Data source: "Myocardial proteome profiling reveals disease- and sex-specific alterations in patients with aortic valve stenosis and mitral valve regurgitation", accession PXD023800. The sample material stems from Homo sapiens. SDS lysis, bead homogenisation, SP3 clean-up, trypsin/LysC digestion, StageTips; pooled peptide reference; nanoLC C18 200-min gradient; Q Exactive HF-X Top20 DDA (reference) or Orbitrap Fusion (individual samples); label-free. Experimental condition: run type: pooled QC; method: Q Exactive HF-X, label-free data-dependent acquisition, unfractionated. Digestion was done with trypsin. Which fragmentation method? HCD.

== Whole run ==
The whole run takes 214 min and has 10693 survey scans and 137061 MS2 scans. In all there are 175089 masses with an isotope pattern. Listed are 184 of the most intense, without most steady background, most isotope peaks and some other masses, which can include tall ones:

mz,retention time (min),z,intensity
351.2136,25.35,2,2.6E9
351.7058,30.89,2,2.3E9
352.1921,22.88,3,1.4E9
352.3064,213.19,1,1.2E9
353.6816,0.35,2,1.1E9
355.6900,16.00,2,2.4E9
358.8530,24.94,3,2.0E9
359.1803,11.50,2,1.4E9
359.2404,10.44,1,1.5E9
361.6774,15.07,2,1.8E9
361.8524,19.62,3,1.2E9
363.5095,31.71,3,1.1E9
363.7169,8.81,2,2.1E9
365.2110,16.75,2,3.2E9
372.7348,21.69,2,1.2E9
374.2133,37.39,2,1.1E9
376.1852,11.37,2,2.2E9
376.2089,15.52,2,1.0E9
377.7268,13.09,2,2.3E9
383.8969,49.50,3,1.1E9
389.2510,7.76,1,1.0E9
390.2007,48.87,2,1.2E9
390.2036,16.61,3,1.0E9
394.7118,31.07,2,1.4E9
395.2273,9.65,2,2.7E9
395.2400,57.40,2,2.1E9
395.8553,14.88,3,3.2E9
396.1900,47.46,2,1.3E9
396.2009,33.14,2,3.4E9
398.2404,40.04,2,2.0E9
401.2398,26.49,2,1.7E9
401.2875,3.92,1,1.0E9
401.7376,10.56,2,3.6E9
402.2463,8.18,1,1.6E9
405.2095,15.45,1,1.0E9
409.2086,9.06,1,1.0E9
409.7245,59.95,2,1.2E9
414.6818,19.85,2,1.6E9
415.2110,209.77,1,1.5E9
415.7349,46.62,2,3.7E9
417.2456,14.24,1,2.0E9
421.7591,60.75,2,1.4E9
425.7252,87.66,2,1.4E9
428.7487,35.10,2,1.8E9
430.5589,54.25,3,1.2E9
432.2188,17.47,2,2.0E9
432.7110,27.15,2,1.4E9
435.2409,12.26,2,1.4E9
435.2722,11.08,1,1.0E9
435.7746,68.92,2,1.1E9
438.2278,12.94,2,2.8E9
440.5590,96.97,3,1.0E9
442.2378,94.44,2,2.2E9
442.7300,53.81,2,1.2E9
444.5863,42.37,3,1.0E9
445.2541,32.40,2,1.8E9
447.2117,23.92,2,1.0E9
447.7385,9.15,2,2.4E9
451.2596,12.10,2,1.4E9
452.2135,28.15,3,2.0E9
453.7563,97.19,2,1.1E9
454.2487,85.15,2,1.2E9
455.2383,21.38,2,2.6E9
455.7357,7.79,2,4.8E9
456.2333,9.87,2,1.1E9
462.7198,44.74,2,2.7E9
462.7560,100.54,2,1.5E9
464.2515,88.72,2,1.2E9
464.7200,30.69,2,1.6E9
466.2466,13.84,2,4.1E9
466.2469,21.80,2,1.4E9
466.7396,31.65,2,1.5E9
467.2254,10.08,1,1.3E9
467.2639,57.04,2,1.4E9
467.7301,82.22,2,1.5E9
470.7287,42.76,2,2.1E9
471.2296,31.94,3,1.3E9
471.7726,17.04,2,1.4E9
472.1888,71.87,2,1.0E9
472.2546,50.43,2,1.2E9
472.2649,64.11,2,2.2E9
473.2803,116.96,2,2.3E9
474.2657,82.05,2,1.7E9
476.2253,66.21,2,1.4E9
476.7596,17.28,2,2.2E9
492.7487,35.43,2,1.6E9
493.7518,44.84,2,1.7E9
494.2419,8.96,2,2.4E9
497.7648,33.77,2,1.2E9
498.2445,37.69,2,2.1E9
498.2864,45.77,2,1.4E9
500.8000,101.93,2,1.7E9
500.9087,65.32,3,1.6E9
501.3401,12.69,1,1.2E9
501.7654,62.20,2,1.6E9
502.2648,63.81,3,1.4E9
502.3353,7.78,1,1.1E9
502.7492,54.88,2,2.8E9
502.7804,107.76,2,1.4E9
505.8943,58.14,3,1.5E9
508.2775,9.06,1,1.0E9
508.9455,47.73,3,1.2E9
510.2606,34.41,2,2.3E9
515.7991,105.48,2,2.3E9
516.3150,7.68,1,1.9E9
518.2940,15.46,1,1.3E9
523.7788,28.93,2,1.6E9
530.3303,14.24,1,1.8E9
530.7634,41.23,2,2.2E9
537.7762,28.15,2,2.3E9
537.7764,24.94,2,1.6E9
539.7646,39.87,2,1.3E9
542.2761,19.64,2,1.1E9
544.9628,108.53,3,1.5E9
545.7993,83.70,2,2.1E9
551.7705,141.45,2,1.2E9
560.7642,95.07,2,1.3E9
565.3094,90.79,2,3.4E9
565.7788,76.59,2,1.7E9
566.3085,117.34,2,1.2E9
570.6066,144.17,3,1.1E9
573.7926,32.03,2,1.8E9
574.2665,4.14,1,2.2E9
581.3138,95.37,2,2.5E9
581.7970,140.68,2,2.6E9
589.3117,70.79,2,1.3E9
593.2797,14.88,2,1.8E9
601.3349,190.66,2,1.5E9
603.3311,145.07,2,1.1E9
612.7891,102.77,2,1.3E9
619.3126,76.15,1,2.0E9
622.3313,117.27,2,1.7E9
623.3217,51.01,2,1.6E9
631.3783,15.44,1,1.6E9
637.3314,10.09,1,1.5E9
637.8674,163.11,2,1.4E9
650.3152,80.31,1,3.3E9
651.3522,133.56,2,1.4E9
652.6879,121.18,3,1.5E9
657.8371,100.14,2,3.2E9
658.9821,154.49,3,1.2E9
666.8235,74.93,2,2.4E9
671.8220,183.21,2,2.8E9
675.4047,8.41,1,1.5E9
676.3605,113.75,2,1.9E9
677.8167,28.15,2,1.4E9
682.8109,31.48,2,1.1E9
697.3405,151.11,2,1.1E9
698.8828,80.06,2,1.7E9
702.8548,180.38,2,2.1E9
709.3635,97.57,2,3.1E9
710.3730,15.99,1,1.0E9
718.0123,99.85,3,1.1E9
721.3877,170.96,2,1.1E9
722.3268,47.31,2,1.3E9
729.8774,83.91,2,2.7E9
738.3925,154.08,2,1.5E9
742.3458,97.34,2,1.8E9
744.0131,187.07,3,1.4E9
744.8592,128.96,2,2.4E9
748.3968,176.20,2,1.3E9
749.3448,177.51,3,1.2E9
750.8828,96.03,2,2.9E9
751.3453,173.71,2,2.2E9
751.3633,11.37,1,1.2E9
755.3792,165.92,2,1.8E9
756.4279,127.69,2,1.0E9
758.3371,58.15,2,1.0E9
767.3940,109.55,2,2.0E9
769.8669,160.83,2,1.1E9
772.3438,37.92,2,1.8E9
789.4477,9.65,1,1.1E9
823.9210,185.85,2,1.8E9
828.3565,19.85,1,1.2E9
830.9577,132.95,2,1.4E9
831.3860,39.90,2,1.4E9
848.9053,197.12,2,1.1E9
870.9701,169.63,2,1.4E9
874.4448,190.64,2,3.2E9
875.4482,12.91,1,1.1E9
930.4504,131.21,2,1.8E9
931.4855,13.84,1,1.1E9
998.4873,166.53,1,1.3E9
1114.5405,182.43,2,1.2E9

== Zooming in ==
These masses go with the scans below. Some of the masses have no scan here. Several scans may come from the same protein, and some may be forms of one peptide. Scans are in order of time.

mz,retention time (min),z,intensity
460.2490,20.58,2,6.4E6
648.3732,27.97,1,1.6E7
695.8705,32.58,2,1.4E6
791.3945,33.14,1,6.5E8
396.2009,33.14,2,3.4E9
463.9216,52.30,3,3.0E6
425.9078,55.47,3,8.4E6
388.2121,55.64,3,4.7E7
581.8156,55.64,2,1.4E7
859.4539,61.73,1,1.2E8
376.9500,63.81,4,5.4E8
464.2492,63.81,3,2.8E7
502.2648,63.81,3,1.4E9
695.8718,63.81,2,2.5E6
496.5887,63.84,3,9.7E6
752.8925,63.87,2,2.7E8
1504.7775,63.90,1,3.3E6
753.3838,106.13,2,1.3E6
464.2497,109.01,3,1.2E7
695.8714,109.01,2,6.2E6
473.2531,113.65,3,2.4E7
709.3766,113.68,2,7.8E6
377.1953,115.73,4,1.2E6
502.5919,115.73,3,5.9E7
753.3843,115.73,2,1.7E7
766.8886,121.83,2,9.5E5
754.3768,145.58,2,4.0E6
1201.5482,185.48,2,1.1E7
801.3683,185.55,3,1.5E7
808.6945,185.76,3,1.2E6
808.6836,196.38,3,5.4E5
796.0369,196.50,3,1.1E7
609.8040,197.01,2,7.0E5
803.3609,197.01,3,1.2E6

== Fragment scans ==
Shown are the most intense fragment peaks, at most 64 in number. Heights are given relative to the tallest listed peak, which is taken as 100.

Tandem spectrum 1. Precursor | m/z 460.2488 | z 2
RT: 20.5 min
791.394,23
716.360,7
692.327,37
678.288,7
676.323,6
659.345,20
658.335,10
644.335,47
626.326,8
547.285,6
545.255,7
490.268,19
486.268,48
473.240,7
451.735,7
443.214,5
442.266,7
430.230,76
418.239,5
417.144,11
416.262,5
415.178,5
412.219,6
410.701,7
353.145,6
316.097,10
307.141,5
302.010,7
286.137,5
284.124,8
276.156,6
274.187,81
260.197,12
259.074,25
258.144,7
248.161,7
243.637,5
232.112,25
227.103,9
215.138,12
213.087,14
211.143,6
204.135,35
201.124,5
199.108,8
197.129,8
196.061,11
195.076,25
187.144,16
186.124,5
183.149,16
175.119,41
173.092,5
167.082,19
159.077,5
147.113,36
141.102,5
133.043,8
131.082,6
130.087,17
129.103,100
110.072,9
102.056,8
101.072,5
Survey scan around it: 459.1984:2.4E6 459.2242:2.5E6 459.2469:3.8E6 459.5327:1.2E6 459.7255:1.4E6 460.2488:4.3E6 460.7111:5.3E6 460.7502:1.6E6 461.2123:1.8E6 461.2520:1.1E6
Shortlist:
  KVFDPEGK | very high
Source protein: Myosin regulatory light chain 2, ventricular/cardiac muscle isoform (MYL2, P10916)
Matched peaks:
imm E 102.056
y(1)-H2O+ 129.103
y(1)-NH3+ 130.087
y(1)+ 147.113
y(2)-H2O+ 186.124
y(2)+ 204.135
b(2)-NH3+ 211.143
int. PEG 284.124
y(4)-H2O+ 412.219
y(4)+ 430.230
precursor-NH3++ 451.735
b(4)-NH3+ 473.240
b(4)+ 490.268
y(5)+ 545.255
y(6)+ 692.327
b(6)+ 716.360
y(7)+ 791.394

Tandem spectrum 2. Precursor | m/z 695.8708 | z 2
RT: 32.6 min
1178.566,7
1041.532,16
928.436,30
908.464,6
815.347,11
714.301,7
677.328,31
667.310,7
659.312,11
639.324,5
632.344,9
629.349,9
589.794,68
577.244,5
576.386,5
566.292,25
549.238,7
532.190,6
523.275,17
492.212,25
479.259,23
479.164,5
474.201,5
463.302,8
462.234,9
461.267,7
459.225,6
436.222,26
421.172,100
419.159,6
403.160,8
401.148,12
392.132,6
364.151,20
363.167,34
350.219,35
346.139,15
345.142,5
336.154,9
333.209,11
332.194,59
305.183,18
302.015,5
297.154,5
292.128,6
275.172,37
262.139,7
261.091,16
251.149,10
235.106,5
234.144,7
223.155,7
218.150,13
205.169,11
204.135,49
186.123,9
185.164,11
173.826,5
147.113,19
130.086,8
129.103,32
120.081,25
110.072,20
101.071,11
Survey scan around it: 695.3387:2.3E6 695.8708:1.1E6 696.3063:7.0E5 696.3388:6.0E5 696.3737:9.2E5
Shortlist:
  LVHIITHGEEKD | very high
Source protein: Myosin regulatory light chain 2, ventricular/cardiac muscle isoform (MYL2, P10916)
Matched peaks:
imm H 110.072
a(2)+ 185.164
y(2)+ 262.139
b(3)+ 350.219
b(4)+ 463.302
b(5)+ 576.386
y(5)+ 577.244
y(10)++ 589.794
b(11)++ 629.349
y(11)++ 639.324
y(6)+ 714.301
y(7)+ 815.347
y(8)+ 928.436

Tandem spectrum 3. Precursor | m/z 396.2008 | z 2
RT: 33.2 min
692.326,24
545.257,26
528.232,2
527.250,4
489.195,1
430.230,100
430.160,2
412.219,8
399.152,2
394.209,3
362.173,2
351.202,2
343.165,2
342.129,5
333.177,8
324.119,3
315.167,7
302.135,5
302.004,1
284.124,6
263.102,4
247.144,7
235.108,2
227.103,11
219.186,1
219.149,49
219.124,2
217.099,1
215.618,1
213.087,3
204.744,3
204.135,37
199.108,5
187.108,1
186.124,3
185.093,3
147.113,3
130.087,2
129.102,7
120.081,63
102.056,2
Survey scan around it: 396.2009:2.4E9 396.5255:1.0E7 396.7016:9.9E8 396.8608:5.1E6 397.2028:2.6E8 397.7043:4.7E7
Against scan 1, this peptide measures about 128.10 Da lighter. Recurring here: scan 1's y(1)+, y(2)+, y(4)+, y(5)+ and y(6)+. Moved by the same mass: that scan's b(4)+ to 362.173 (b(3)+ here).
Shortlist:
  VFDPEGK | very high
Source protein: Myosin regulatory light chain 2, ventricular/cardiac muscle isoform (MYL2, P10916)
Matched peaks:
imm E 102.056
imm F 120.081
y(1)-H2O+ 129.102
y(1)-NH3+ 130.087
y(1)+ 147.113
int. DP-CO 185.093
y(2)-H2O+ 186.124
y(2)-NH3+ 187.108
int. PE-CO 199.108
y(2)+ 204.135
int. DP 213.087
y(4)++ 215.618
a(2)+ 219.149
int. PE 227.103
int. FD-CO 235.108
b(2)+ 247.144
int. FD 263.102
int. PEG 284.124
y(3)-H2O+ 315.167
int. DPE-H2O 324.119
y(3)+ 333.177
int. DPE 342.129
b(3)+ 362.173
int. DPEG 399.152
y(4)-H2O+ 412.219
y(4)+ 430.230
int. FDPE 489.195
y(5)-H2O+ 527.250
y(5)-NH3+ 528.232
y(5)+ 545.257
y(6)+ 692.326

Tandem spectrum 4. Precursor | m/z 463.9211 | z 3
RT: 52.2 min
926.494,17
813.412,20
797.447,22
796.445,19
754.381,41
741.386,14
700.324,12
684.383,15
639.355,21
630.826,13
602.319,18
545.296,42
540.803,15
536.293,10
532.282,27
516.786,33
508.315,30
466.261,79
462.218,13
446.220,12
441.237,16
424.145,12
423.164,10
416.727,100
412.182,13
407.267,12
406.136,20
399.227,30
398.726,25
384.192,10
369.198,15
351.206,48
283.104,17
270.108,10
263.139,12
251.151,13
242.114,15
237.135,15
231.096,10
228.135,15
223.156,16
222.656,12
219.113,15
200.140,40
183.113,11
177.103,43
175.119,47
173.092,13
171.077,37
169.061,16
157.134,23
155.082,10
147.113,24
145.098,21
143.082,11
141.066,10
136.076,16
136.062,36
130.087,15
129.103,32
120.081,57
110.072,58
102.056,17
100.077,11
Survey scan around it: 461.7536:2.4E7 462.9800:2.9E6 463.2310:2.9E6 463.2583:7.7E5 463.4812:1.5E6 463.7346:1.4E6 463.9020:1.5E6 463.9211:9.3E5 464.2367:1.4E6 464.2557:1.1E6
Shortlist:
  NLVHIITHGEEK | very high
Source protein: Myosin regulatory light chain 2, ventricular/cardiac muscle isoform (MYL2, P10916)
Matched peaks:
imm E 102.056
imm H 110.072
y(1)-H2O+ 129.103
y(1)-NH3+ 130.087
y(1)+ 147.113
a(2)+ 200.140
b(2)+ 228.135
y(4)+ 462.218
y(9)++ 532.282
y(6)+ 700.324
y(7)+ 813.412
y(8)+ 926.494

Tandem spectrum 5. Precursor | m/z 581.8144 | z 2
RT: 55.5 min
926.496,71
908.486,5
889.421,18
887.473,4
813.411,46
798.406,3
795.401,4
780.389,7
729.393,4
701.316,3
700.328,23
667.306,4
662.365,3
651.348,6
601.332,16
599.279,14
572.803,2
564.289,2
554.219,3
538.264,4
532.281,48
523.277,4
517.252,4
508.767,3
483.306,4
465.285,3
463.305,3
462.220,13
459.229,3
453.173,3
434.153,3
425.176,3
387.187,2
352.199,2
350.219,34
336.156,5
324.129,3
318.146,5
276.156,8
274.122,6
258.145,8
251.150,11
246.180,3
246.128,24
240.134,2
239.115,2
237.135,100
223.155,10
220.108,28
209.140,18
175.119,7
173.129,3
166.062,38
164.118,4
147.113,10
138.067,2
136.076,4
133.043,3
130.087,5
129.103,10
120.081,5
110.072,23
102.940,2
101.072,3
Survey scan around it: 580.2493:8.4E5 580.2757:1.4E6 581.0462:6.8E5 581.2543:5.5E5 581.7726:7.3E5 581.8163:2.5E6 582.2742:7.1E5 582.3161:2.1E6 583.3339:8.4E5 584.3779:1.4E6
Relative to scan 4, this peptide measures about 227.13 Da lighter. Recurring here: that scan's y(1)+, y(4)+, y(6)+, y(7)+, y(8)+ and y(9)++.
Shortlist:
  VHIITHGEEK | very high
Source protein: Myosin regulatory light chain 2, ventricular/cardiac muscle isoform (MYL2, P10916)
Matched peaks:
imm H 110.072
y(1)-H2O+ 129.103
y(1)-NH3+ 130.087
y(1)+ 147.113
a(2)+ 209.140
int. HI-CO 223.155
b(2)+ 237.135
int. TH 239.115
int. HI 251.150
y(2)-H2O+ 258.145
y(2)+ 276.156
int. HGE 324.129
b(3)+ 350.219
int. ITH 352.199
y(3)-H2O+ 387.187
int. THGE 425.176
int. HGEE 453.173
y(4)+ 462.220
b(4)+ 463.305
int. HIIT 465.285
b(9)++ 508.767
y(9)-H2O++ 523.277
y(9)++ 532.281
y(5)+ 599.279
y(6)+ 700.328
y(7)-H2O+ 795.401
y(7)+ 813.411
b(8)+ 887.473
y(8)-H2O+ 908.486
y(8)+ 926.496

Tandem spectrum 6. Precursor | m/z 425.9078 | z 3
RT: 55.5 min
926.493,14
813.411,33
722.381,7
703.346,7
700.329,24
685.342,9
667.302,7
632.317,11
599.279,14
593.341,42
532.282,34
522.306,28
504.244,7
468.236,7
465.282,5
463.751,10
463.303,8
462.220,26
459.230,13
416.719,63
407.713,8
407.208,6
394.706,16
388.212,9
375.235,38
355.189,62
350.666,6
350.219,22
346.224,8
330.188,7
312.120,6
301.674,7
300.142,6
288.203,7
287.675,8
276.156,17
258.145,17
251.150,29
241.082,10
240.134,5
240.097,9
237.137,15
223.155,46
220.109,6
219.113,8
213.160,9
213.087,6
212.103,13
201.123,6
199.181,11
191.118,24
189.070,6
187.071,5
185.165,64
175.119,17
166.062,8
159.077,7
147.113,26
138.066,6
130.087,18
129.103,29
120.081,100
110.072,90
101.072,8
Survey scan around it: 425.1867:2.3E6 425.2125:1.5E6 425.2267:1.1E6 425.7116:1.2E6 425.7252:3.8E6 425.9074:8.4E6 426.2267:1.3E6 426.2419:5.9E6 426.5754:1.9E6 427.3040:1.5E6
Against scan 5, this peptide measures about 113.09 Da heavier. Shared peaks include that scan's y(1)+, y(2)+, y(4)+, y(5)+, y(6)+, y(7)+, y(8)+ and y(9)++. Shifted by that mass: that scan's b(2)+ to 350.219 (b(3)+ here), b(3)+ to 463.303 (b(4)+ here).
Shortlist:
  LVHIITHGEEK | very high
Source protein: Myosin regulatory light chain 2, ventricular/cardiac muscle isoform (MYL2, P10916)
Matched peaks:
imm H 110.072
y(1)-H2O+ 129.103
y(1)-NH3+ 130.087
y(1)+ 147.113
a(2)+ 185.165
b(2)+ 213.160
y(2)-H2O+ 258.145
y(2)+ 276.156
y(5)++ 300.142
b(3)+ 350.219
y(6)++ 350.666
y(9)+++ 355.189
y(10)+++ 388.212
y(7)++ 407.208
y(4)+ 462.220
b(4)+ 463.303
y(8)++ 463.751
int. HIIT 465.282
y(9)++ 532.282
y(5)+ 599.279
y(6)+ 700.329
y(7)+ 813.411
y(8)+ 926.493

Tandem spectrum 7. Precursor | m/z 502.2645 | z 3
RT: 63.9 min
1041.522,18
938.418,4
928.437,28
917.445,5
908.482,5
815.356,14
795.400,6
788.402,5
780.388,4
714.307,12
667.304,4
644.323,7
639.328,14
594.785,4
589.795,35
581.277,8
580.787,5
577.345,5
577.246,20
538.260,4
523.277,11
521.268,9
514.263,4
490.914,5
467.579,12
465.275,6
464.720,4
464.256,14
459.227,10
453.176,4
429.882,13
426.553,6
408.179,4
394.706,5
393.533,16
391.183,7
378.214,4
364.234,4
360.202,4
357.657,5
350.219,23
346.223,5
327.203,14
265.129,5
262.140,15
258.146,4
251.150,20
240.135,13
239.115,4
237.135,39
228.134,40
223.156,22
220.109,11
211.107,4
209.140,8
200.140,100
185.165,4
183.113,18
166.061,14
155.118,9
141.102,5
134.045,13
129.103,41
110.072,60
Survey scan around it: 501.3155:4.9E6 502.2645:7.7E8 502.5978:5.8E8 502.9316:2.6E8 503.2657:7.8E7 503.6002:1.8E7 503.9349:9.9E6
Against scan 2, this peptide measures about 114.04 Da heavier. Recurring here: scan 2's y(2)+, y(5)+, y(6)+, y(7)+, y(8)+, y(10)++ and y(11)++. Moved by the same mass: scan 2's b(4)+ to 577.345 (b(5)+ here).
Shortlist:
  NLVHIITHGEEKD | very high
Source protein: Myosin regulatory light chain 2, ventricular/cardiac muscle isoform (MYL2, P10916)
Matched peaks:
imm H 110.072
y(1)+ 134.045
a(2)+ 200.140
int. VH-CO 209.140
b(2)-NH3+ 211.107
int. HI-CO 223.156
b(2)+ 228.134
int. VH 237.135
int. TH 239.115
int. EK-H2O 240.135
int. HI 251.150
int. EK 258.146
y(2)+ 262.140
b(3)+ 327.203
int. LVH 350.219
y(6)++ 357.657
int. HII 364.234
y(3)+ 391.183
y(10)+++ 393.533
y(7)++ 408.179
y(11)+++ 426.553
int. HGEE 453.176
y(8)++ 464.720
y(9)++ 521.268
y(5)+ 577.246
b(5)+ 577.345
y(10)-H2O++ 580.787
y(10)-NH3++ 581.277
y(10)++ 589.795
y(11)++ 639.328
y(6)+ 714.307
y(7)+ 815.356
y(8)+ 928.437
y(9)+ 1041.522

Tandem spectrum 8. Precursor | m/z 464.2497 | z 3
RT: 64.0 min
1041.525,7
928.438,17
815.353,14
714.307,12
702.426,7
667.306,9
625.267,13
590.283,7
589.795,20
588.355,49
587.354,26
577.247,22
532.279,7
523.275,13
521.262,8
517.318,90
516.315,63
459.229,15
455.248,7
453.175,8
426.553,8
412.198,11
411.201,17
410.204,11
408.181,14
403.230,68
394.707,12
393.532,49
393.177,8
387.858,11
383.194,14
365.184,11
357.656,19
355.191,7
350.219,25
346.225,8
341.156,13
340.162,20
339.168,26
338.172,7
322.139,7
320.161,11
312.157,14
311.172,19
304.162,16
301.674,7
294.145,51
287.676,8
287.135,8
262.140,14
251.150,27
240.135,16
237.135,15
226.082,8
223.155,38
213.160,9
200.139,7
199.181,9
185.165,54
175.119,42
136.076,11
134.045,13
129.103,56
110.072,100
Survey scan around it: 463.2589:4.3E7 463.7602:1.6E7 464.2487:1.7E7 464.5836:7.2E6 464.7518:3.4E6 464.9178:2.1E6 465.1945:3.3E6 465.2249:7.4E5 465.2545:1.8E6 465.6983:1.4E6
Same neutral mass as scan 2, in a different charge state, but 31 min later. The peaks in common include scan 2's b(3)+, y(2)+, y(5)+, y(6)+, y(7)+, y(8)+ and y(10)++.
Shortlist:
  LVHIITHGEEKD | very high
Source protein: Myosin regulatory light chain 2, ventricular/cardiac muscle isoform (MYL2, P10916)
Matched peaks:
imm H 110.072
y(1)+ 134.045
a(2)+ 185.165
b(2)+ 213.160
y(2)+ 262.140
b(3)+ 350.219
y(6)++ 357.656
y(10)+++ 393.532
y(7)++ 408.181
y(11)+++ 426.553
int. HGEE 453.175
y(9)++ 521.262
y(5)+ 577.247
y(10)++ 589.795
y(6)+ 714.307
y(7)+ 815.353
y(8)+ 928.438
y(9)+ 1041.525

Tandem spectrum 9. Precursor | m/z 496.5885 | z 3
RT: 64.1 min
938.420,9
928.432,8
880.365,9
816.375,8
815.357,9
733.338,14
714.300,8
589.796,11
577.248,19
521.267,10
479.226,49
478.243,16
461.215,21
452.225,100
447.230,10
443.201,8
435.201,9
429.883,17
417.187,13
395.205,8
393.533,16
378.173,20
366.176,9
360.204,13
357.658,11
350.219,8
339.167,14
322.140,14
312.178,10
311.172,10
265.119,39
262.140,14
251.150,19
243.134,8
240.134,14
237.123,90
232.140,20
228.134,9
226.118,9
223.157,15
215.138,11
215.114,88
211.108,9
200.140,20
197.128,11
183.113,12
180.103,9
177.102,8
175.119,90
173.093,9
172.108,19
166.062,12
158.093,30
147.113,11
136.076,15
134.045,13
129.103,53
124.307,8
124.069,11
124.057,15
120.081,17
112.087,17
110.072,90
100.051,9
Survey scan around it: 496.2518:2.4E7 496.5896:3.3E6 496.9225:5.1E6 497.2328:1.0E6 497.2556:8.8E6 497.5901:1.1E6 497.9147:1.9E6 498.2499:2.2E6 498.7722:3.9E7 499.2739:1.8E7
Relative to scan 7, the neutral mass is about 17.03 Da lighter. Recurring here: that scan's y(5)+, y(6)+, y(6)++, y(7)+, y(8)+, y(9)++, y(10)++ and y(10)+++. Moved by the same mass: scan 7's b(2)+ to 211.108.
Shortlist:
  N(-nh3)LVHIITHGEEKD | moderate
Source protein: Myosin regulatory light chain 2, ventricular/cardiac muscle isoform (MYL2, P10916), if the peptide is right
Matched peaks:
imm H 110.072
y(1)+ 134.045
a(2)+ 183.113
b(2)+ 211.108
b(4)-H2O++ 215.114
y(2)+ 262.140
int. LVH 350.219
y(6)++ 357.658
y(10)+++ 393.533
b(4)+ 447.230
y(9)++ 521.267
y(5)+ 577.248
y(10)++ 589.796
y(6)+ 714.300
y(7)+ 815.357
y(8)+ 928.432

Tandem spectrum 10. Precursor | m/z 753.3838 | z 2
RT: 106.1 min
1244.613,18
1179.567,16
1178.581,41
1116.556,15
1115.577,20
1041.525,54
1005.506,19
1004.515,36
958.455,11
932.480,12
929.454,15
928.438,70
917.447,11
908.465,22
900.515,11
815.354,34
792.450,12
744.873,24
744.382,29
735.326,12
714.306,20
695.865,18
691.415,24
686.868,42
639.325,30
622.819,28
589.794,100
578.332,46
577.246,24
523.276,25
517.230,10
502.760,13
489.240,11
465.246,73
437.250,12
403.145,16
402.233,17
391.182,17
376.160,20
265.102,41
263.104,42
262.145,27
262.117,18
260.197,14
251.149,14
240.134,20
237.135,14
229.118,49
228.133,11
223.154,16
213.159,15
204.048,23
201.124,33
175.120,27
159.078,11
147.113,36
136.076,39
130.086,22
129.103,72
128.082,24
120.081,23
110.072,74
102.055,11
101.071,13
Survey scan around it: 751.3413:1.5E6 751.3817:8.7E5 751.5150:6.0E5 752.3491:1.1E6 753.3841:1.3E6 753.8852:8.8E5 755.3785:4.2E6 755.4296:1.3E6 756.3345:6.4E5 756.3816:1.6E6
Relative to scan 7, the neutral mass is about 0.98 Da heavier. The peaks in common include that scan's y(3)+, y(5)+, y(6)+, y(7)+, y(8)+, y(9)+, y(10)++ and y(11)++. Moved by the same mass: scan 7's b(2)+ to 229.118, b(5)+ to 578.332.
Shortlist:
  N(deam)LVHIITHGEEKD | very high
Source protein: Myosin regulatory light chain 2, ventricular/cardiac muscle isoform (MYL2, P10916)
Matched peaks:
imm E 102.055
imm H 110.072
a(2)+ 201.124
int. LV 213.159
int. HI-CO 223.154
b(2)+ 229.118
int. VH 237.135
int. HI 251.149
y(3)+ 391.182
a(4)+ 437.250
b(4)+ 465.246
y(5)+ 577.246
b(5)+ 578.332
y(10)++ 589.794
b(11)++ 622.819
y(11)++ 639.325
b(12)++ 686.868
b(6)+ 691.415
y(12)++ 695.865
y(6)+ 714.306
precursor-H2O++ 744.382
precursor-NH3++ 744.873
y(7)+ 815.354
y(8)+ 928.438
y(9)+ 1041.525
b(10)+ 1115.577
y(10)+ 1178.581
b(11)+ 1244.613

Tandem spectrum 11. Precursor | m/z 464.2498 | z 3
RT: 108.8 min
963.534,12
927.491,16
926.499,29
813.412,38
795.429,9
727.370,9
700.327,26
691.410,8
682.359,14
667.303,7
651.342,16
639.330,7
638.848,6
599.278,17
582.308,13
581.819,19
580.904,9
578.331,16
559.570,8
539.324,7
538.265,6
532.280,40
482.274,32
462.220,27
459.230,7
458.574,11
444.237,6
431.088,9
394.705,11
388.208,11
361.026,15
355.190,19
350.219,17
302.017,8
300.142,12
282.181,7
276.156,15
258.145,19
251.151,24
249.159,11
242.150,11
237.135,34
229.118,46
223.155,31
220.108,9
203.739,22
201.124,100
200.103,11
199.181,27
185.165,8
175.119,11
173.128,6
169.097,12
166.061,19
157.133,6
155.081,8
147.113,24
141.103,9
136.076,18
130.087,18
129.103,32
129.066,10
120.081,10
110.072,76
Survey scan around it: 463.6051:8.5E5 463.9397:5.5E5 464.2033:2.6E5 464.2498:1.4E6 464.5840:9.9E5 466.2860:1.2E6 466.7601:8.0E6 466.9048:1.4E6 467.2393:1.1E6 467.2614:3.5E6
Against scan 4, the neutral mass is about 0.99 Da heavier. The peaks in common include scan 4's y(1)+, y(4)+, y(6)+, y(7)+, y(8)+ and y(9)++. Moved by the same mass: that scan's b(2)+ to 229.118.
Shortlist:
  N(deam)LVHIITHGEEK | high
Source protein: Myosin regulatory light chain 2, ventricular/cardiac muscle isoform (MYL2, P10916)
Matched peaks:
imm H 110.072
y(1)-H2O+ 129.103
y(1)-NH3+ 130.087
y(1)+ 147.113
a(2)+ 201.124
int. HI-CO 223.155
b(2)+ 229.118
int. VH 237.135
int. HI 251.151
y(2)-H2O+ 258.145
y(2)+ 276.156
y(5)++ 300.142
int. LVH 350.219
y(9)+++ 355.190
precursor-NH3+++ 458.574
y(4)+ 462.220
y(9)++ 532.280
b(5)+ 578.331
y(10)++ 581.819
y(5)+ 599.278
b(6)+ 691.410
y(6)+ 700.327
y(7)+ 813.412
y(8)+ 926.499

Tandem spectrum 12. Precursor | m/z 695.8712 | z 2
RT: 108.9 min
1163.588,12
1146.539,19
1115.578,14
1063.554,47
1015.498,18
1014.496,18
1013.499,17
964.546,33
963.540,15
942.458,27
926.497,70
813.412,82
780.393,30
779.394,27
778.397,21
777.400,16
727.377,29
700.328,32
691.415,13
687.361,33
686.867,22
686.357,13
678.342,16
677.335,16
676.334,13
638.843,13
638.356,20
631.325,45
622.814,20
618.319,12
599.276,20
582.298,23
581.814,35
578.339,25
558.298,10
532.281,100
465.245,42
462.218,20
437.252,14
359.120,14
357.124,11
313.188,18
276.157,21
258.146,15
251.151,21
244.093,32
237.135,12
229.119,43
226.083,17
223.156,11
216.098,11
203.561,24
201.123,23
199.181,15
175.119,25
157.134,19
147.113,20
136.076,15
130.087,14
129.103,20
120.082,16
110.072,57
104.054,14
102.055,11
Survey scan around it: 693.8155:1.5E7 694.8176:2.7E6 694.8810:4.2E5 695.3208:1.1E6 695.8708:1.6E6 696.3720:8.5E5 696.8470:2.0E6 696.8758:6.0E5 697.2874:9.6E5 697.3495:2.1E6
The same neutral mass as scan 11, at another charge and at about the same time. Recurring here: scan 11's y(2)+, y(4)+, y(5)+, y(6)+, y(7)+, y(8)+, y(9)++ and y(10)++.
Shortlist:
  N(deam)LVHIITHGEEK | very high
Source protein: Myosin regulatory light chain 2, ventricular/cardiac muscle isoform (MYL2, P10916)
Matched peaks:
imm E 102.055
imm H 110.072
y(1)-H2O+ 129.103
y(1)-NH3+ 130.087
y(1)+ 147.113
a(2)+ 201.123
int. HI-CO 223.156
b(2)+ 229.119
int. VH 237.135
int. HI 251.151
y(2)-H2O+ 258.146
y(2)+ 276.157
a(4)+ 437.252
y(4)+ 462.218
b(4)+ 465.245
y(9)++ 532.281
b(10)++ 558.298
b(5)+ 578.339
y(10)++ 581.814
y(5)+ 599.276
b(11)++ 622.814
y(11)++ 638.356
precursor-H2O++ 686.867
precursor-NH3++ 687.361
b(6)+ 691.415
y(6)+ 700.328
y(7)+ 813.412
y(8)+ 926.497
y(9)+ 1063.554
b(10)+ 1115.578

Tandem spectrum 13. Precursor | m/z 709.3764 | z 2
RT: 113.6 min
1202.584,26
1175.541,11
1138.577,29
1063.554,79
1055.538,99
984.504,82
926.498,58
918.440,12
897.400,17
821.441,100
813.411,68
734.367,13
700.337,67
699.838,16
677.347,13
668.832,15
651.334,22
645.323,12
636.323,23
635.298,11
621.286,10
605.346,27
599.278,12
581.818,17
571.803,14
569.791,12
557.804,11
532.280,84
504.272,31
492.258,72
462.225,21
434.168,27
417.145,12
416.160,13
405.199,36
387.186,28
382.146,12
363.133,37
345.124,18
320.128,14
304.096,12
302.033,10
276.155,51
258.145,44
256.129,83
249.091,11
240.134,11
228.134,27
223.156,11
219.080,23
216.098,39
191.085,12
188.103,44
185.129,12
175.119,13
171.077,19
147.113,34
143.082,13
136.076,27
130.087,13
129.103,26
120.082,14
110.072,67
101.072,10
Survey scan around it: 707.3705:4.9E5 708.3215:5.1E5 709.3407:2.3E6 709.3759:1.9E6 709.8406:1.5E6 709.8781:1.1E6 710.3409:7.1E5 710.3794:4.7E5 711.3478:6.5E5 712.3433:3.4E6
Relative to scan 4, the neutral mass is about 28.00 Da heavier. Recurring here: that scan's y(1)+, y(4)+, y(7)+, y(8)+ and y(9)++. Moved by the same mass: scan 4's b(2)+ to 256.129.
Shortlist:
  (fo)-NLVHIITHGEEK | high
Source protein: Myosin regulatory light chain 2, ventricular/cardiac muscle isoform (MYL2, P10916)
Matched peaks:
imm H 110.072
y(1)-H2O+ 129.103
y(1)-NH3+ 130.087
y(1)+ 147.113
a(2)+ 228.134
b(2)+ 256.129
y(2)-H2O+ 258.145
y(2)+ 276.155
y(3)-H2O+ 387.186
y(3)+ 405.199
y(4)+ 462.225
b(4)+ 492.258
y(9)++ 532.280
b(10)++ 571.803
y(10)++ 581.818
y(5)+ 599.278
b(5)+ 605.346
b(11)++ 636.323
y(7)+ 813.411
y(8)+ 926.498
y(9)+ 1063.554

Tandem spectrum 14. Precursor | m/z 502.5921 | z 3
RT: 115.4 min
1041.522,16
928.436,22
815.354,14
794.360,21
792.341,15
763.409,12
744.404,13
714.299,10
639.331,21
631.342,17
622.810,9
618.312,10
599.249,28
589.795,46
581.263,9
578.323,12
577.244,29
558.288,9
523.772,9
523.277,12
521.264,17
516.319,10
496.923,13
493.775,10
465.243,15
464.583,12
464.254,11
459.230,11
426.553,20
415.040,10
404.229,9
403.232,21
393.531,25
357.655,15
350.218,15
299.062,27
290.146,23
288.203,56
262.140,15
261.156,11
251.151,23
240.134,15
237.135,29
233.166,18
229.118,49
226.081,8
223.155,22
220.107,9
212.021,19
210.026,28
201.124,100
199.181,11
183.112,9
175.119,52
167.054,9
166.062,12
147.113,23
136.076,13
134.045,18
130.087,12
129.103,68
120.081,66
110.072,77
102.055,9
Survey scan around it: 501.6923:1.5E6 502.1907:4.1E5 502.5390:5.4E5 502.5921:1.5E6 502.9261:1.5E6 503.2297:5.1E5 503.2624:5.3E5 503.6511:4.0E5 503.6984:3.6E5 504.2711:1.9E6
The same neutral mass as scan 10, at another charge, but 9 min later. Shared peaks include that scan's b(11)++, y(5)+, y(6)+, y(7)+, y(8)+, y(9)+, y(10)++ and y(11)++.
Shortlist:
  N(deam)LVHIITHGEEKD | very high
Source protein: Myosin regulatory light chain 2, ventricular/cardiac muscle isoform (MYL2, P10916)
Matched peaks:
imm E 102.055
imm H 110.072
y(1)+ 134.045
a(2)+ 201.124
b(2)+ 229.118
y(2)+ 262.140
int. LVH 350.218
y(6)++ 357.655
y(10)+++ 393.531
y(11)+++ 426.553
b(4)+ 465.243
b(9)++ 493.775
precursor-NH3+++ 496.923
y(9)++ 521.264
b(10)++ 558.288
y(5)+ 577.244
b(5)+ 578.323
y(10)++ 589.795
b(11)++ 622.810
y(11)++ 639.331
y(6)+ 714.299
y(7)+ 815.354
y(8)+ 928.436
y(9)+ 1041.522

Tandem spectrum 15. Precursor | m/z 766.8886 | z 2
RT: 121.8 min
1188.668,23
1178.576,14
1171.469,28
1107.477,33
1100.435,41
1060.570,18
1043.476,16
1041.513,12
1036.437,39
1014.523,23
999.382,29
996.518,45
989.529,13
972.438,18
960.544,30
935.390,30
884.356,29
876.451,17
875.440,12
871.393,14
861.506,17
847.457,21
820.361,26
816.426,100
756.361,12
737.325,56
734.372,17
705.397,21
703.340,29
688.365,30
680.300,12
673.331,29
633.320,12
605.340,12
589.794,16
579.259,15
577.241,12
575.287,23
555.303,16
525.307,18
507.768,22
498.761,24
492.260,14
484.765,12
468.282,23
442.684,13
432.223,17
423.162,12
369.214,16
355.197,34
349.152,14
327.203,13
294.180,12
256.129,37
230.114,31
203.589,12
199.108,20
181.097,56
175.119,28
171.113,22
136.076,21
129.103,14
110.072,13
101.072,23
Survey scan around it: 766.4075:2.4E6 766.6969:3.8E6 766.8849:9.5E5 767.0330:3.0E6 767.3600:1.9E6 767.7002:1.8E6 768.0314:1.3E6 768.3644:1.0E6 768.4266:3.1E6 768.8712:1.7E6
Shortlist:
  (fo)-NLVHIITHGEEKD | very low
Source protein: Myosin regulatory light chain 2, ventricular/cardiac muscle isoform (MYL2, P10916), if the peptide is right
Matched peaks:
imm H 110.072
b(2)+ 256.129
a(3)+ 327.203
b(3)+ 355.197
b(4)+ 492.260
b(9)-NH3++ 498.761
y(5)+ 577.241
y(10)++ 589.794
b(5)+ 605.340
b(9)-NH3+ 996.518
y(9)+ 1041.513
y(10)+ 1178.576

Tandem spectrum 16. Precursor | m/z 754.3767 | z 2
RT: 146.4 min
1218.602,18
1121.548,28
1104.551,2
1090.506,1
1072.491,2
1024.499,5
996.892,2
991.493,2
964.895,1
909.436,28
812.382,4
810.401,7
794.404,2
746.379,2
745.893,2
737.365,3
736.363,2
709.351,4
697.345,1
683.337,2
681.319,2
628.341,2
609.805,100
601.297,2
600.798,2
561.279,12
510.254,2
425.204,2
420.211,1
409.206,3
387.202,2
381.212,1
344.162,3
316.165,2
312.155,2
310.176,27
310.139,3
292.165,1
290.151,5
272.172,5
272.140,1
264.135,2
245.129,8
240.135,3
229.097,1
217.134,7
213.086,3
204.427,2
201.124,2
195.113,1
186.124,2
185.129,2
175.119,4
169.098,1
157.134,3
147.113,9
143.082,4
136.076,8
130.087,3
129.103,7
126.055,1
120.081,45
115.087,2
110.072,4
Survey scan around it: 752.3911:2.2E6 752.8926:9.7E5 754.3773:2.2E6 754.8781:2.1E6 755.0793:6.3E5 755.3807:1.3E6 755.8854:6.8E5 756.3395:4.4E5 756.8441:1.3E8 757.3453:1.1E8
Shortlist:
  AAFPPDVTGNLDYK | very high
Source protein: Myosin regulatory light chain 2, ventricular/cardiac muscle isoform (MYL2, P10916)
Matched peaks:
a(2)+ 115.087
imm F 120.081
y(1)-H2O+ 129.103
y(1)-NH3+ 130.087
imm Y 136.076
b(2)+ 143.082
y(1)+ 147.113
int. PP 195.113
int. VT 201.124
int. PD 213.086
int. FP-CO 217.134
int. FP 245.129
b(3)-H2O+ 272.140
b(3)+ 290.151
y(2)-H2O+ 292.165
int. PPD 310.139
y(2)+ 310.176
int. PDV 312.155
int. AFP 316.165
b(4)+ 387.202
int. PPDV 409.206
y(3)+ 425.204
int. PPDVT 510.254
y(10)++ 561.279
y(11)-H2O++ 600.798
y(11)-NH3++ 601.297
y(11)++ 609.805
y(12)++ 683.337
y(6)+ 709.351
y(7)+ 810.401
y(9)+ 1024.499
y(10)+ 1121.548
y(11)+ 1218.602

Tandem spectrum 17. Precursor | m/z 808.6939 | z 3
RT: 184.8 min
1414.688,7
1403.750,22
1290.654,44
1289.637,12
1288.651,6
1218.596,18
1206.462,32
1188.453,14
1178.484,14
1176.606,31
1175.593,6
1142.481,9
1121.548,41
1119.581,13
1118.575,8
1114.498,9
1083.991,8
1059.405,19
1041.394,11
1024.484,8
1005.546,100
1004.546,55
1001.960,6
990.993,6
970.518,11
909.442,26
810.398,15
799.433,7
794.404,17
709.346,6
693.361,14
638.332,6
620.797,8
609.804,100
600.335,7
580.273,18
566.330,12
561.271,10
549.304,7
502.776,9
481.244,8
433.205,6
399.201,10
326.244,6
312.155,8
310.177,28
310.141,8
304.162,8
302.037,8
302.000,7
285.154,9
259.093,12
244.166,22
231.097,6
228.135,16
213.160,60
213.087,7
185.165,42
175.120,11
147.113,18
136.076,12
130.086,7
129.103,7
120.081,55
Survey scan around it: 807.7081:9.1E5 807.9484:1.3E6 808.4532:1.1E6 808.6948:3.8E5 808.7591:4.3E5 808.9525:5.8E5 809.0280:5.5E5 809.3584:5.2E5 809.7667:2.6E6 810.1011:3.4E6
Shortlist:
  EEVDQM(ox)FAAFPPDVTGNLDYK + a sodium ion in place of a proton (+21.982 Da) (site open) | low
Source protein: Myosin regulatory light chain 2, ventricular/cardiac muscle isoform (MYL2, P10916), if the peptide is right
Matched peaks:
imm F 120.081
y(1)-H2O+ 129.103
y(1)-NH3+ 130.086
imm Y 136.076
y(1)+ 147.113
a(2)+ 231.097
b(2)+ 259.093
int. GNL 285.154
int. PPD 310.141
y(2)+ 310.177
int. PDV 312.155
y(10)++ 561.271
y(11)++ 609.804
y(6)+ 709.346
y(7)+ 810.398
y(9)+ 1024.484
b(9)-H2O+ 1041.394
b(9)+ 1059.405
y(10)+ 1121.548
b(10)-CH4SO+ 1142.481
a(10)+ 1178.484
b(10)-H2O+ 1188.453
b(10)+ 1206.462
y(11)+ 1218.596

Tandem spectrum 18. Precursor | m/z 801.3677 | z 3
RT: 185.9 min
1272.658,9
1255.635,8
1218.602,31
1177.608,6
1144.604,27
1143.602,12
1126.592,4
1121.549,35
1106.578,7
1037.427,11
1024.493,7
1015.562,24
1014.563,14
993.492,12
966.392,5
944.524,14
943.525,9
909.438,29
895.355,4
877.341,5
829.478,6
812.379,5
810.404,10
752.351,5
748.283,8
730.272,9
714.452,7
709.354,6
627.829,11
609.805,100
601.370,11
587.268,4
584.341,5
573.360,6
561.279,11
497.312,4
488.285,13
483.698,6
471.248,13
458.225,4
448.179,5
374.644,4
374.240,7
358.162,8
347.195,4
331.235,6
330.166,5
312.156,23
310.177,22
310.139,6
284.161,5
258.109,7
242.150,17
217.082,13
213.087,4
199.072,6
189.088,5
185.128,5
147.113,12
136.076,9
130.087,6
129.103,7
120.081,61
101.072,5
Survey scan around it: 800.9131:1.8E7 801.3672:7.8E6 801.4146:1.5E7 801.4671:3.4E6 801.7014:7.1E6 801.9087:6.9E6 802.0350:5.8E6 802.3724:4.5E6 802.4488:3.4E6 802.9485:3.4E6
Relative to scan 16, this peptide measures about 894.34 Da heavier. Recurring here: scan 16's y(2)+, y(6)+, y(7)+, y(9)+, y(10)+, y(10)++, y(11)+ and y(11)++. Shifted by that mass: scan 16's b(2)+ to 1037.427 (b(9)+ here).
Shortlist:
  EEVDQM(ox)FAAFPPDVTGNLDYK | very high
Source protein: Myosin regulatory light chain 2, ventricular/cardiac muscle isoform (MYL2, P10916)
Matched peaks:
imm Q 101.072
imm F 120.081
y(1)-H2O+ 129.103
y(1)-NH3+ 130.087
imm Y 136.076
y(1)+ 147.113
int. PD 213.087
int. PPD 310.139
y(2)+ 310.177
int. PDV 312.156
a(3)+ 330.166
b(3)+ 358.162
y(10)++ 561.279
y(11)++ 609.805
y(6)+ 709.354
b(6)-H2O+ 730.272
b(6)+ 748.283
y(7)+ 810.404
b(7)-H2O+ 877.341
b(7)+ 895.355
b(8)+ 966.392
y(9)+ 1024.493
b(9)+ 1037.427
y(10)+ 1121.549
y(11)+ 1218.602
Likely also present: DTLQEANDILNNLK [z=2] - b(2)+ 217.082, y(3)+ 374.240, b(4)+ 458.225, y(4)+ 488.285, b(5)+ 587.268, y(5)+ 601.370, y(6)+ 714.452, y(7)+ 829.478, y(8)+ 943.525, y(9)+ 1014.563, y(10)+ 1143.602

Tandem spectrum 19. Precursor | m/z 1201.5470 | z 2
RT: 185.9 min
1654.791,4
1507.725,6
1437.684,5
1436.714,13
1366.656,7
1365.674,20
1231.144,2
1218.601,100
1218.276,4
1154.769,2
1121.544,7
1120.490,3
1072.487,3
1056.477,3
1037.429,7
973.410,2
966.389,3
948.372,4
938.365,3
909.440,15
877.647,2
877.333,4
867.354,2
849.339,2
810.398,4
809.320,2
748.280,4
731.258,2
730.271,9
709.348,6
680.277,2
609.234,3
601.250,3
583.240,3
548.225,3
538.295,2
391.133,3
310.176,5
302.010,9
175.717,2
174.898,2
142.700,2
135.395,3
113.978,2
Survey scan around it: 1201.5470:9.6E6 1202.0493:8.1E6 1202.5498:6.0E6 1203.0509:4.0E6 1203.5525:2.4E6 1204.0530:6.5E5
The same neutral mass as scan 18, in a different charge state and at about the same time. The peaks in common include that scan's b(6)+, b(8)+, b(9)+, y(2)+, y(6)+, y(7)+, y(10)+ and y(11)+.
Shortlist:
  EEVDQM(ox)FAAFPPDVTGNLDYK | very high
Source protein: Myosin regulatory light chain 2, ventricular/cardiac muscle isoform (MYL2, P10916)
Matched peaks:
y(2)+ 310.176
y(4)+ 538.295
b(5)-H2O+ 583.240
b(5)+ 601.250
y(6)+ 709.348
b(6)-H2O+ 730.271
b(6)-NH3+ 731.258
b(6)+ 748.280
y(7)+ 810.398
b(7)-H2O+ 877.333
b(8)-H2O+ 948.372
b(8)+ 966.389
b(9)+ 1037.429
y(19)++ 1072.487
b(10)-CH4SO+ 1120.490
y(10)+ 1121.544
y(11)+ 1218.601
y(12)+ 1365.674
y(13)+ 1436.714
y(14)+ 1507.725
y(15)+ 1654.791

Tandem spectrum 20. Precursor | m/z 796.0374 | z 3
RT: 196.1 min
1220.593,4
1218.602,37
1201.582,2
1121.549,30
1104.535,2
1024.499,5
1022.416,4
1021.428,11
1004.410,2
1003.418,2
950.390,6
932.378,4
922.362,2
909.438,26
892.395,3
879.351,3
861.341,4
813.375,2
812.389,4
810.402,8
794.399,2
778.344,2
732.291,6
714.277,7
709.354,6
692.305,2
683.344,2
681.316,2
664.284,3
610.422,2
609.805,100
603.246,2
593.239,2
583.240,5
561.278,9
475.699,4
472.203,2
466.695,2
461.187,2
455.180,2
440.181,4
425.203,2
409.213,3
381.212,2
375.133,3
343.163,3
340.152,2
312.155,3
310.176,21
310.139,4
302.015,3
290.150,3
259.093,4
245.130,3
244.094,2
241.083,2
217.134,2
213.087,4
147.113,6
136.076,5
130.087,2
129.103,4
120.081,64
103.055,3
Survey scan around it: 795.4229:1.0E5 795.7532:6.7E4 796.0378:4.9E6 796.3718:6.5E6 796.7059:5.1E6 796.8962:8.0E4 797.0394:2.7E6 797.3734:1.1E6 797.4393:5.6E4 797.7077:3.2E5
Against scan 19, this peptide measures about 15.99 Da lighter. Recurring here: scan 19's y(2)+, y(6)+, y(7)+, y(10)+ and y(11)+. Moved by the same mass: that scan's b(6)+ to 732.291, b(8)+ to 950.390, b(9)+ to 1021.428.
Shortlist:
  EEVDQMFAAFPPDVTGNLDYK | very high
Source protein: Myosin regulatory light chain 2, ventricular/cardiac muscle isoform (MYL2, P10916)
Matched peaks:
imm F 120.081
y(1)-H2O+ 129.103
y(1)-NH3+ 130.087
imm Y 136.076
y(1)+ 147.113
int. PD 213.087
int. FP-CO 217.134
b(2)-H2O+ 241.083
int. DQ 244.094
int. FP 245.130
b(2)+ 259.093
int. FAA 290.150
int. PPD 310.139
y(2)+ 310.176
int. PDV 312.155
b(3)-H2O+ 340.152
int. VDQ 343.163
int. DQM 375.133
y(3)+ 425.203
b(4)-H2O+ 455.180
int. EVDQ 472.203
y(10)++ 561.278
b(5)-H2O+ 583.240
y(11)++ 609.805
y(12)++ 683.344
y(6)+ 709.354
b(6)-H2O+ 714.277
b(6)+ 732.291
y(7)+ 810.402
b(7)-H2O+ 861.341
b(7)+ 879.351
b(8)-H2O+ 932.378
b(8)+ 950.390
b(9)-H2O+ 1003.418
b(9)-NH3+ 1004.410
b(9)+ 1021.428
y(9)+ 1024.499
y(10)-NH3+ 1104.535
y(10)+ 1121.549
y(11)-NH3+ 1201.582
y(11)+ 1218.602

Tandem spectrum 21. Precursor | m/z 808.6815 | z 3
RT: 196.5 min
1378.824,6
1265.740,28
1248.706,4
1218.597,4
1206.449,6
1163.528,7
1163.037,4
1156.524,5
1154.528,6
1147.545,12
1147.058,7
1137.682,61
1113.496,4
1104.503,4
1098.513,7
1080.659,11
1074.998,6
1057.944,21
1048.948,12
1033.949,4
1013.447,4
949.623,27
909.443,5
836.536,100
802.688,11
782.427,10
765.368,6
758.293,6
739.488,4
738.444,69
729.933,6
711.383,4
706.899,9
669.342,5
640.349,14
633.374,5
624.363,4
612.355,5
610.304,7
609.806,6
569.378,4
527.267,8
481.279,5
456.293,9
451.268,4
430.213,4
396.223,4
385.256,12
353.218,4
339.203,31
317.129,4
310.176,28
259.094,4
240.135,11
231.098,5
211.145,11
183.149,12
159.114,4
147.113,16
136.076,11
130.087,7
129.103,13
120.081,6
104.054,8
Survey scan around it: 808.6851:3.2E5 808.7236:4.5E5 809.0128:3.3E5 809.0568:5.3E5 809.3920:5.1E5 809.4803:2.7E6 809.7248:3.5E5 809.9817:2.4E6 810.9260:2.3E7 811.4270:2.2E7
Shortlist:
  EEVDQMFAAFPPDVTGNLDYK and a calcium ion in place of two protons (+37.947 Da), position not fixed by the fragments | very low
Source protein: Myosin regulatory light chain 2, ventricular/cardiac muscle isoform (MYL2, P10916), if the peptide is right
Matched peaks:
imm M 104.054
imm F 120.081
y(1)-H2O+ 129.103
y(1)-NH3+ 130.087
imm Y 136.076
y(1)+ 147.113
a(2)+ 231.098
b(2)+ 259.094
y(2)+ 310.176
y(11)++ 609.806
y(11)++ 13C 610.304
precursor-H2O+++ 802.688
y(18)++ 1033.949
b(10)+ 1206.449
y(11)+ 1218.597

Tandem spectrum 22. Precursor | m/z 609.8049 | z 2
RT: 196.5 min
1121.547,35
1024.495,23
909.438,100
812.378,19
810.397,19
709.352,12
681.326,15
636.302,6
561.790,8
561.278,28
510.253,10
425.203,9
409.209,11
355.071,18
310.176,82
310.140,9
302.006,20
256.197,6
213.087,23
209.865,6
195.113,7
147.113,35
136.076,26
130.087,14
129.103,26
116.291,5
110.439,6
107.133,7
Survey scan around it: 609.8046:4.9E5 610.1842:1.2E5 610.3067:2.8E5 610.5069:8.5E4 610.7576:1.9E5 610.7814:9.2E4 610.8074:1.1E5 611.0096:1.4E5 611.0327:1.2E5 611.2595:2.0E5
Compared with scan 16, this peptide measures about 289.14 Da lighter. Recurring here: scan 16's y(1)+, y(2)+, y(3)+, y(6)+, y(7)+, y(9)+, y(10)+ and y(10)++.
Shortlist:
  PPDVTGNLDYK | very high
Source protein: Myosin regulatory light chain 2, ventricular/cardiac muscle isoform (MYL2, P10916)
Matched peaks:
y(1)-H2O+ 129.103
y(1)-NH3+ 130.087
imm Y 136.076
y(1)+ 147.113
b(2)+ 195.113
int. PD 213.087
b(3)+ 310.140
y(2)+ 310.176
b(4)+ 409.209
y(3)+ 425.203
b(5)+ 510.253
y(10)++ 561.278
b(7)+ 681.326
y(6)+ 709.352
y(7)+ 810.397
b(9)+ 909.438
y(9)+ 1024.495
y(10)+ 1121.547

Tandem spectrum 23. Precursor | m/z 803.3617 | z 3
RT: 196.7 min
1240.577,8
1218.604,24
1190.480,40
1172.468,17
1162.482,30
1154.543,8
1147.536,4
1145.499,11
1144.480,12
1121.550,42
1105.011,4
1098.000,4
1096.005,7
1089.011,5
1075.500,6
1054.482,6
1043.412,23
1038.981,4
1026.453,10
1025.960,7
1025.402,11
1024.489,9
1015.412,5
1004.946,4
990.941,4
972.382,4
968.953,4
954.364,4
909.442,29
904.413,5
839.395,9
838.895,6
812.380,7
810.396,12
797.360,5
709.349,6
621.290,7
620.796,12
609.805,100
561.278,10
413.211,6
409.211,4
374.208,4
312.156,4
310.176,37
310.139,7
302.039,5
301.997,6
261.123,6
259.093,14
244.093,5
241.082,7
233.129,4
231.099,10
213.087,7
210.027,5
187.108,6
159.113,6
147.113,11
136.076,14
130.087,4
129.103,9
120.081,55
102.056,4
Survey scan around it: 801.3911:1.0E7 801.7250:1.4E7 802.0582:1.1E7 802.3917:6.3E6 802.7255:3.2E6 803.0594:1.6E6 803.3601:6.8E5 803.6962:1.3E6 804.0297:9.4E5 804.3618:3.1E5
Shortlist: none found

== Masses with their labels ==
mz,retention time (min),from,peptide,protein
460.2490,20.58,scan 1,KVFDPEGK,MYL2
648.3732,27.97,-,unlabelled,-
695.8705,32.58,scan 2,LVHIITHGEEKD,MYL2
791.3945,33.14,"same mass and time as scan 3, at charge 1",VFDPEGK,MYL2
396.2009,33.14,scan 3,VFDPEGK,MYL2
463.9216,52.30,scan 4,NLVHIITHGEEK,MYL2
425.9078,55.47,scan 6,LVHIITHGEEK,MYL2
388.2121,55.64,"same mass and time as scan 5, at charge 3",VHIITHGEEK,MYL2
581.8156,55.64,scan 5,VHIITHGEEK,MYL2
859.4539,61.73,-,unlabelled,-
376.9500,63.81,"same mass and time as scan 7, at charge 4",NLVHIITHGEEKD,MYL2
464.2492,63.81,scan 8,LVHIITHGEEKD,MYL2
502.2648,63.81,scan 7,NLVHIITHGEEKD,MYL2
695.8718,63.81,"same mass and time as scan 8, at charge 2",LVHIITHGEEKD,MYL2
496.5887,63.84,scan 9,N(-nh3)LVHIITHGEEKD (uncertain),"MYL2, if the peptide is right"
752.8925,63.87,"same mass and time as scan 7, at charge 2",NLVHIITHGEEKD,MYL2
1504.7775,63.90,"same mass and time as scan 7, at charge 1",NLVHIITHGEEKD,MYL2
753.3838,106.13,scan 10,N(deam)LVHIITHGEEKD,MYL2
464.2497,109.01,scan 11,N(deam)LVHIITHGEEK,MYL2
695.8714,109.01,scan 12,N(deam)LVHIITHGEEK,MYL2
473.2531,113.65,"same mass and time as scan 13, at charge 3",(fo)-NLVHIITHGEEK,MYL2
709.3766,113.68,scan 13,(fo)-NLVHIITHGEEK,MYL2
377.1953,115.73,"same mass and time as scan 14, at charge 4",N(deam)LVHIITHGEEKD,MYL2
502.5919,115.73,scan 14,N(deam)LVHIITHGEEKD,MYL2
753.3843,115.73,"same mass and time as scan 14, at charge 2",N(deam)LVHIITHGEEKD,MYL2
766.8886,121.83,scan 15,(fo)-NLVHIITHGEEKD (only a guess),"MYL2, if the peptide is right"
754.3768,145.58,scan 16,AAFPPDVTGNLDYK,MYL2
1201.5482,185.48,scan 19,EEVDQM(ox)FAAFPPDVTGNLDYK,MYL2
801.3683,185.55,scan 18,EEVDQM(ox)FAAFPPDVTGNLDYK,MYL2
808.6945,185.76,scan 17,"EEVDQM(ox)FAAFPPDVTGNLDYK, carrying a sodium ion in place of a proton (+21.982 Da) at an undetermined site (only a guess)","MYL2, if the peptide is right"
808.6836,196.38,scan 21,EEVDQMFAAFPPDVTGNLDYK with a calcium ion in place of two protons (+37.947 Da) (unlocalised) (only a guess),"MYL2, if the peptide is right"
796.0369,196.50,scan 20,EEVDQMFAAFPPDVTGNLDYK,MYL2
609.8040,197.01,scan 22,PPDVTGNLDYK,MYL2
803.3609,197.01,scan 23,unlabelled,-

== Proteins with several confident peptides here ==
- Scans 1, 2, 3, 4, 5, 6, 7, 8, 10, 11, 12, 13, 14, 16, 18, 19, 20 and 22: 10 peptides of Myosin regulatory light chain 2, ventricular/cardiac muscle isoform (MYL2, P10916). These scans cover residues 104-111 and 133-166 of its 166 residues. Scans 9, 15, 17 and 21 may belong here too.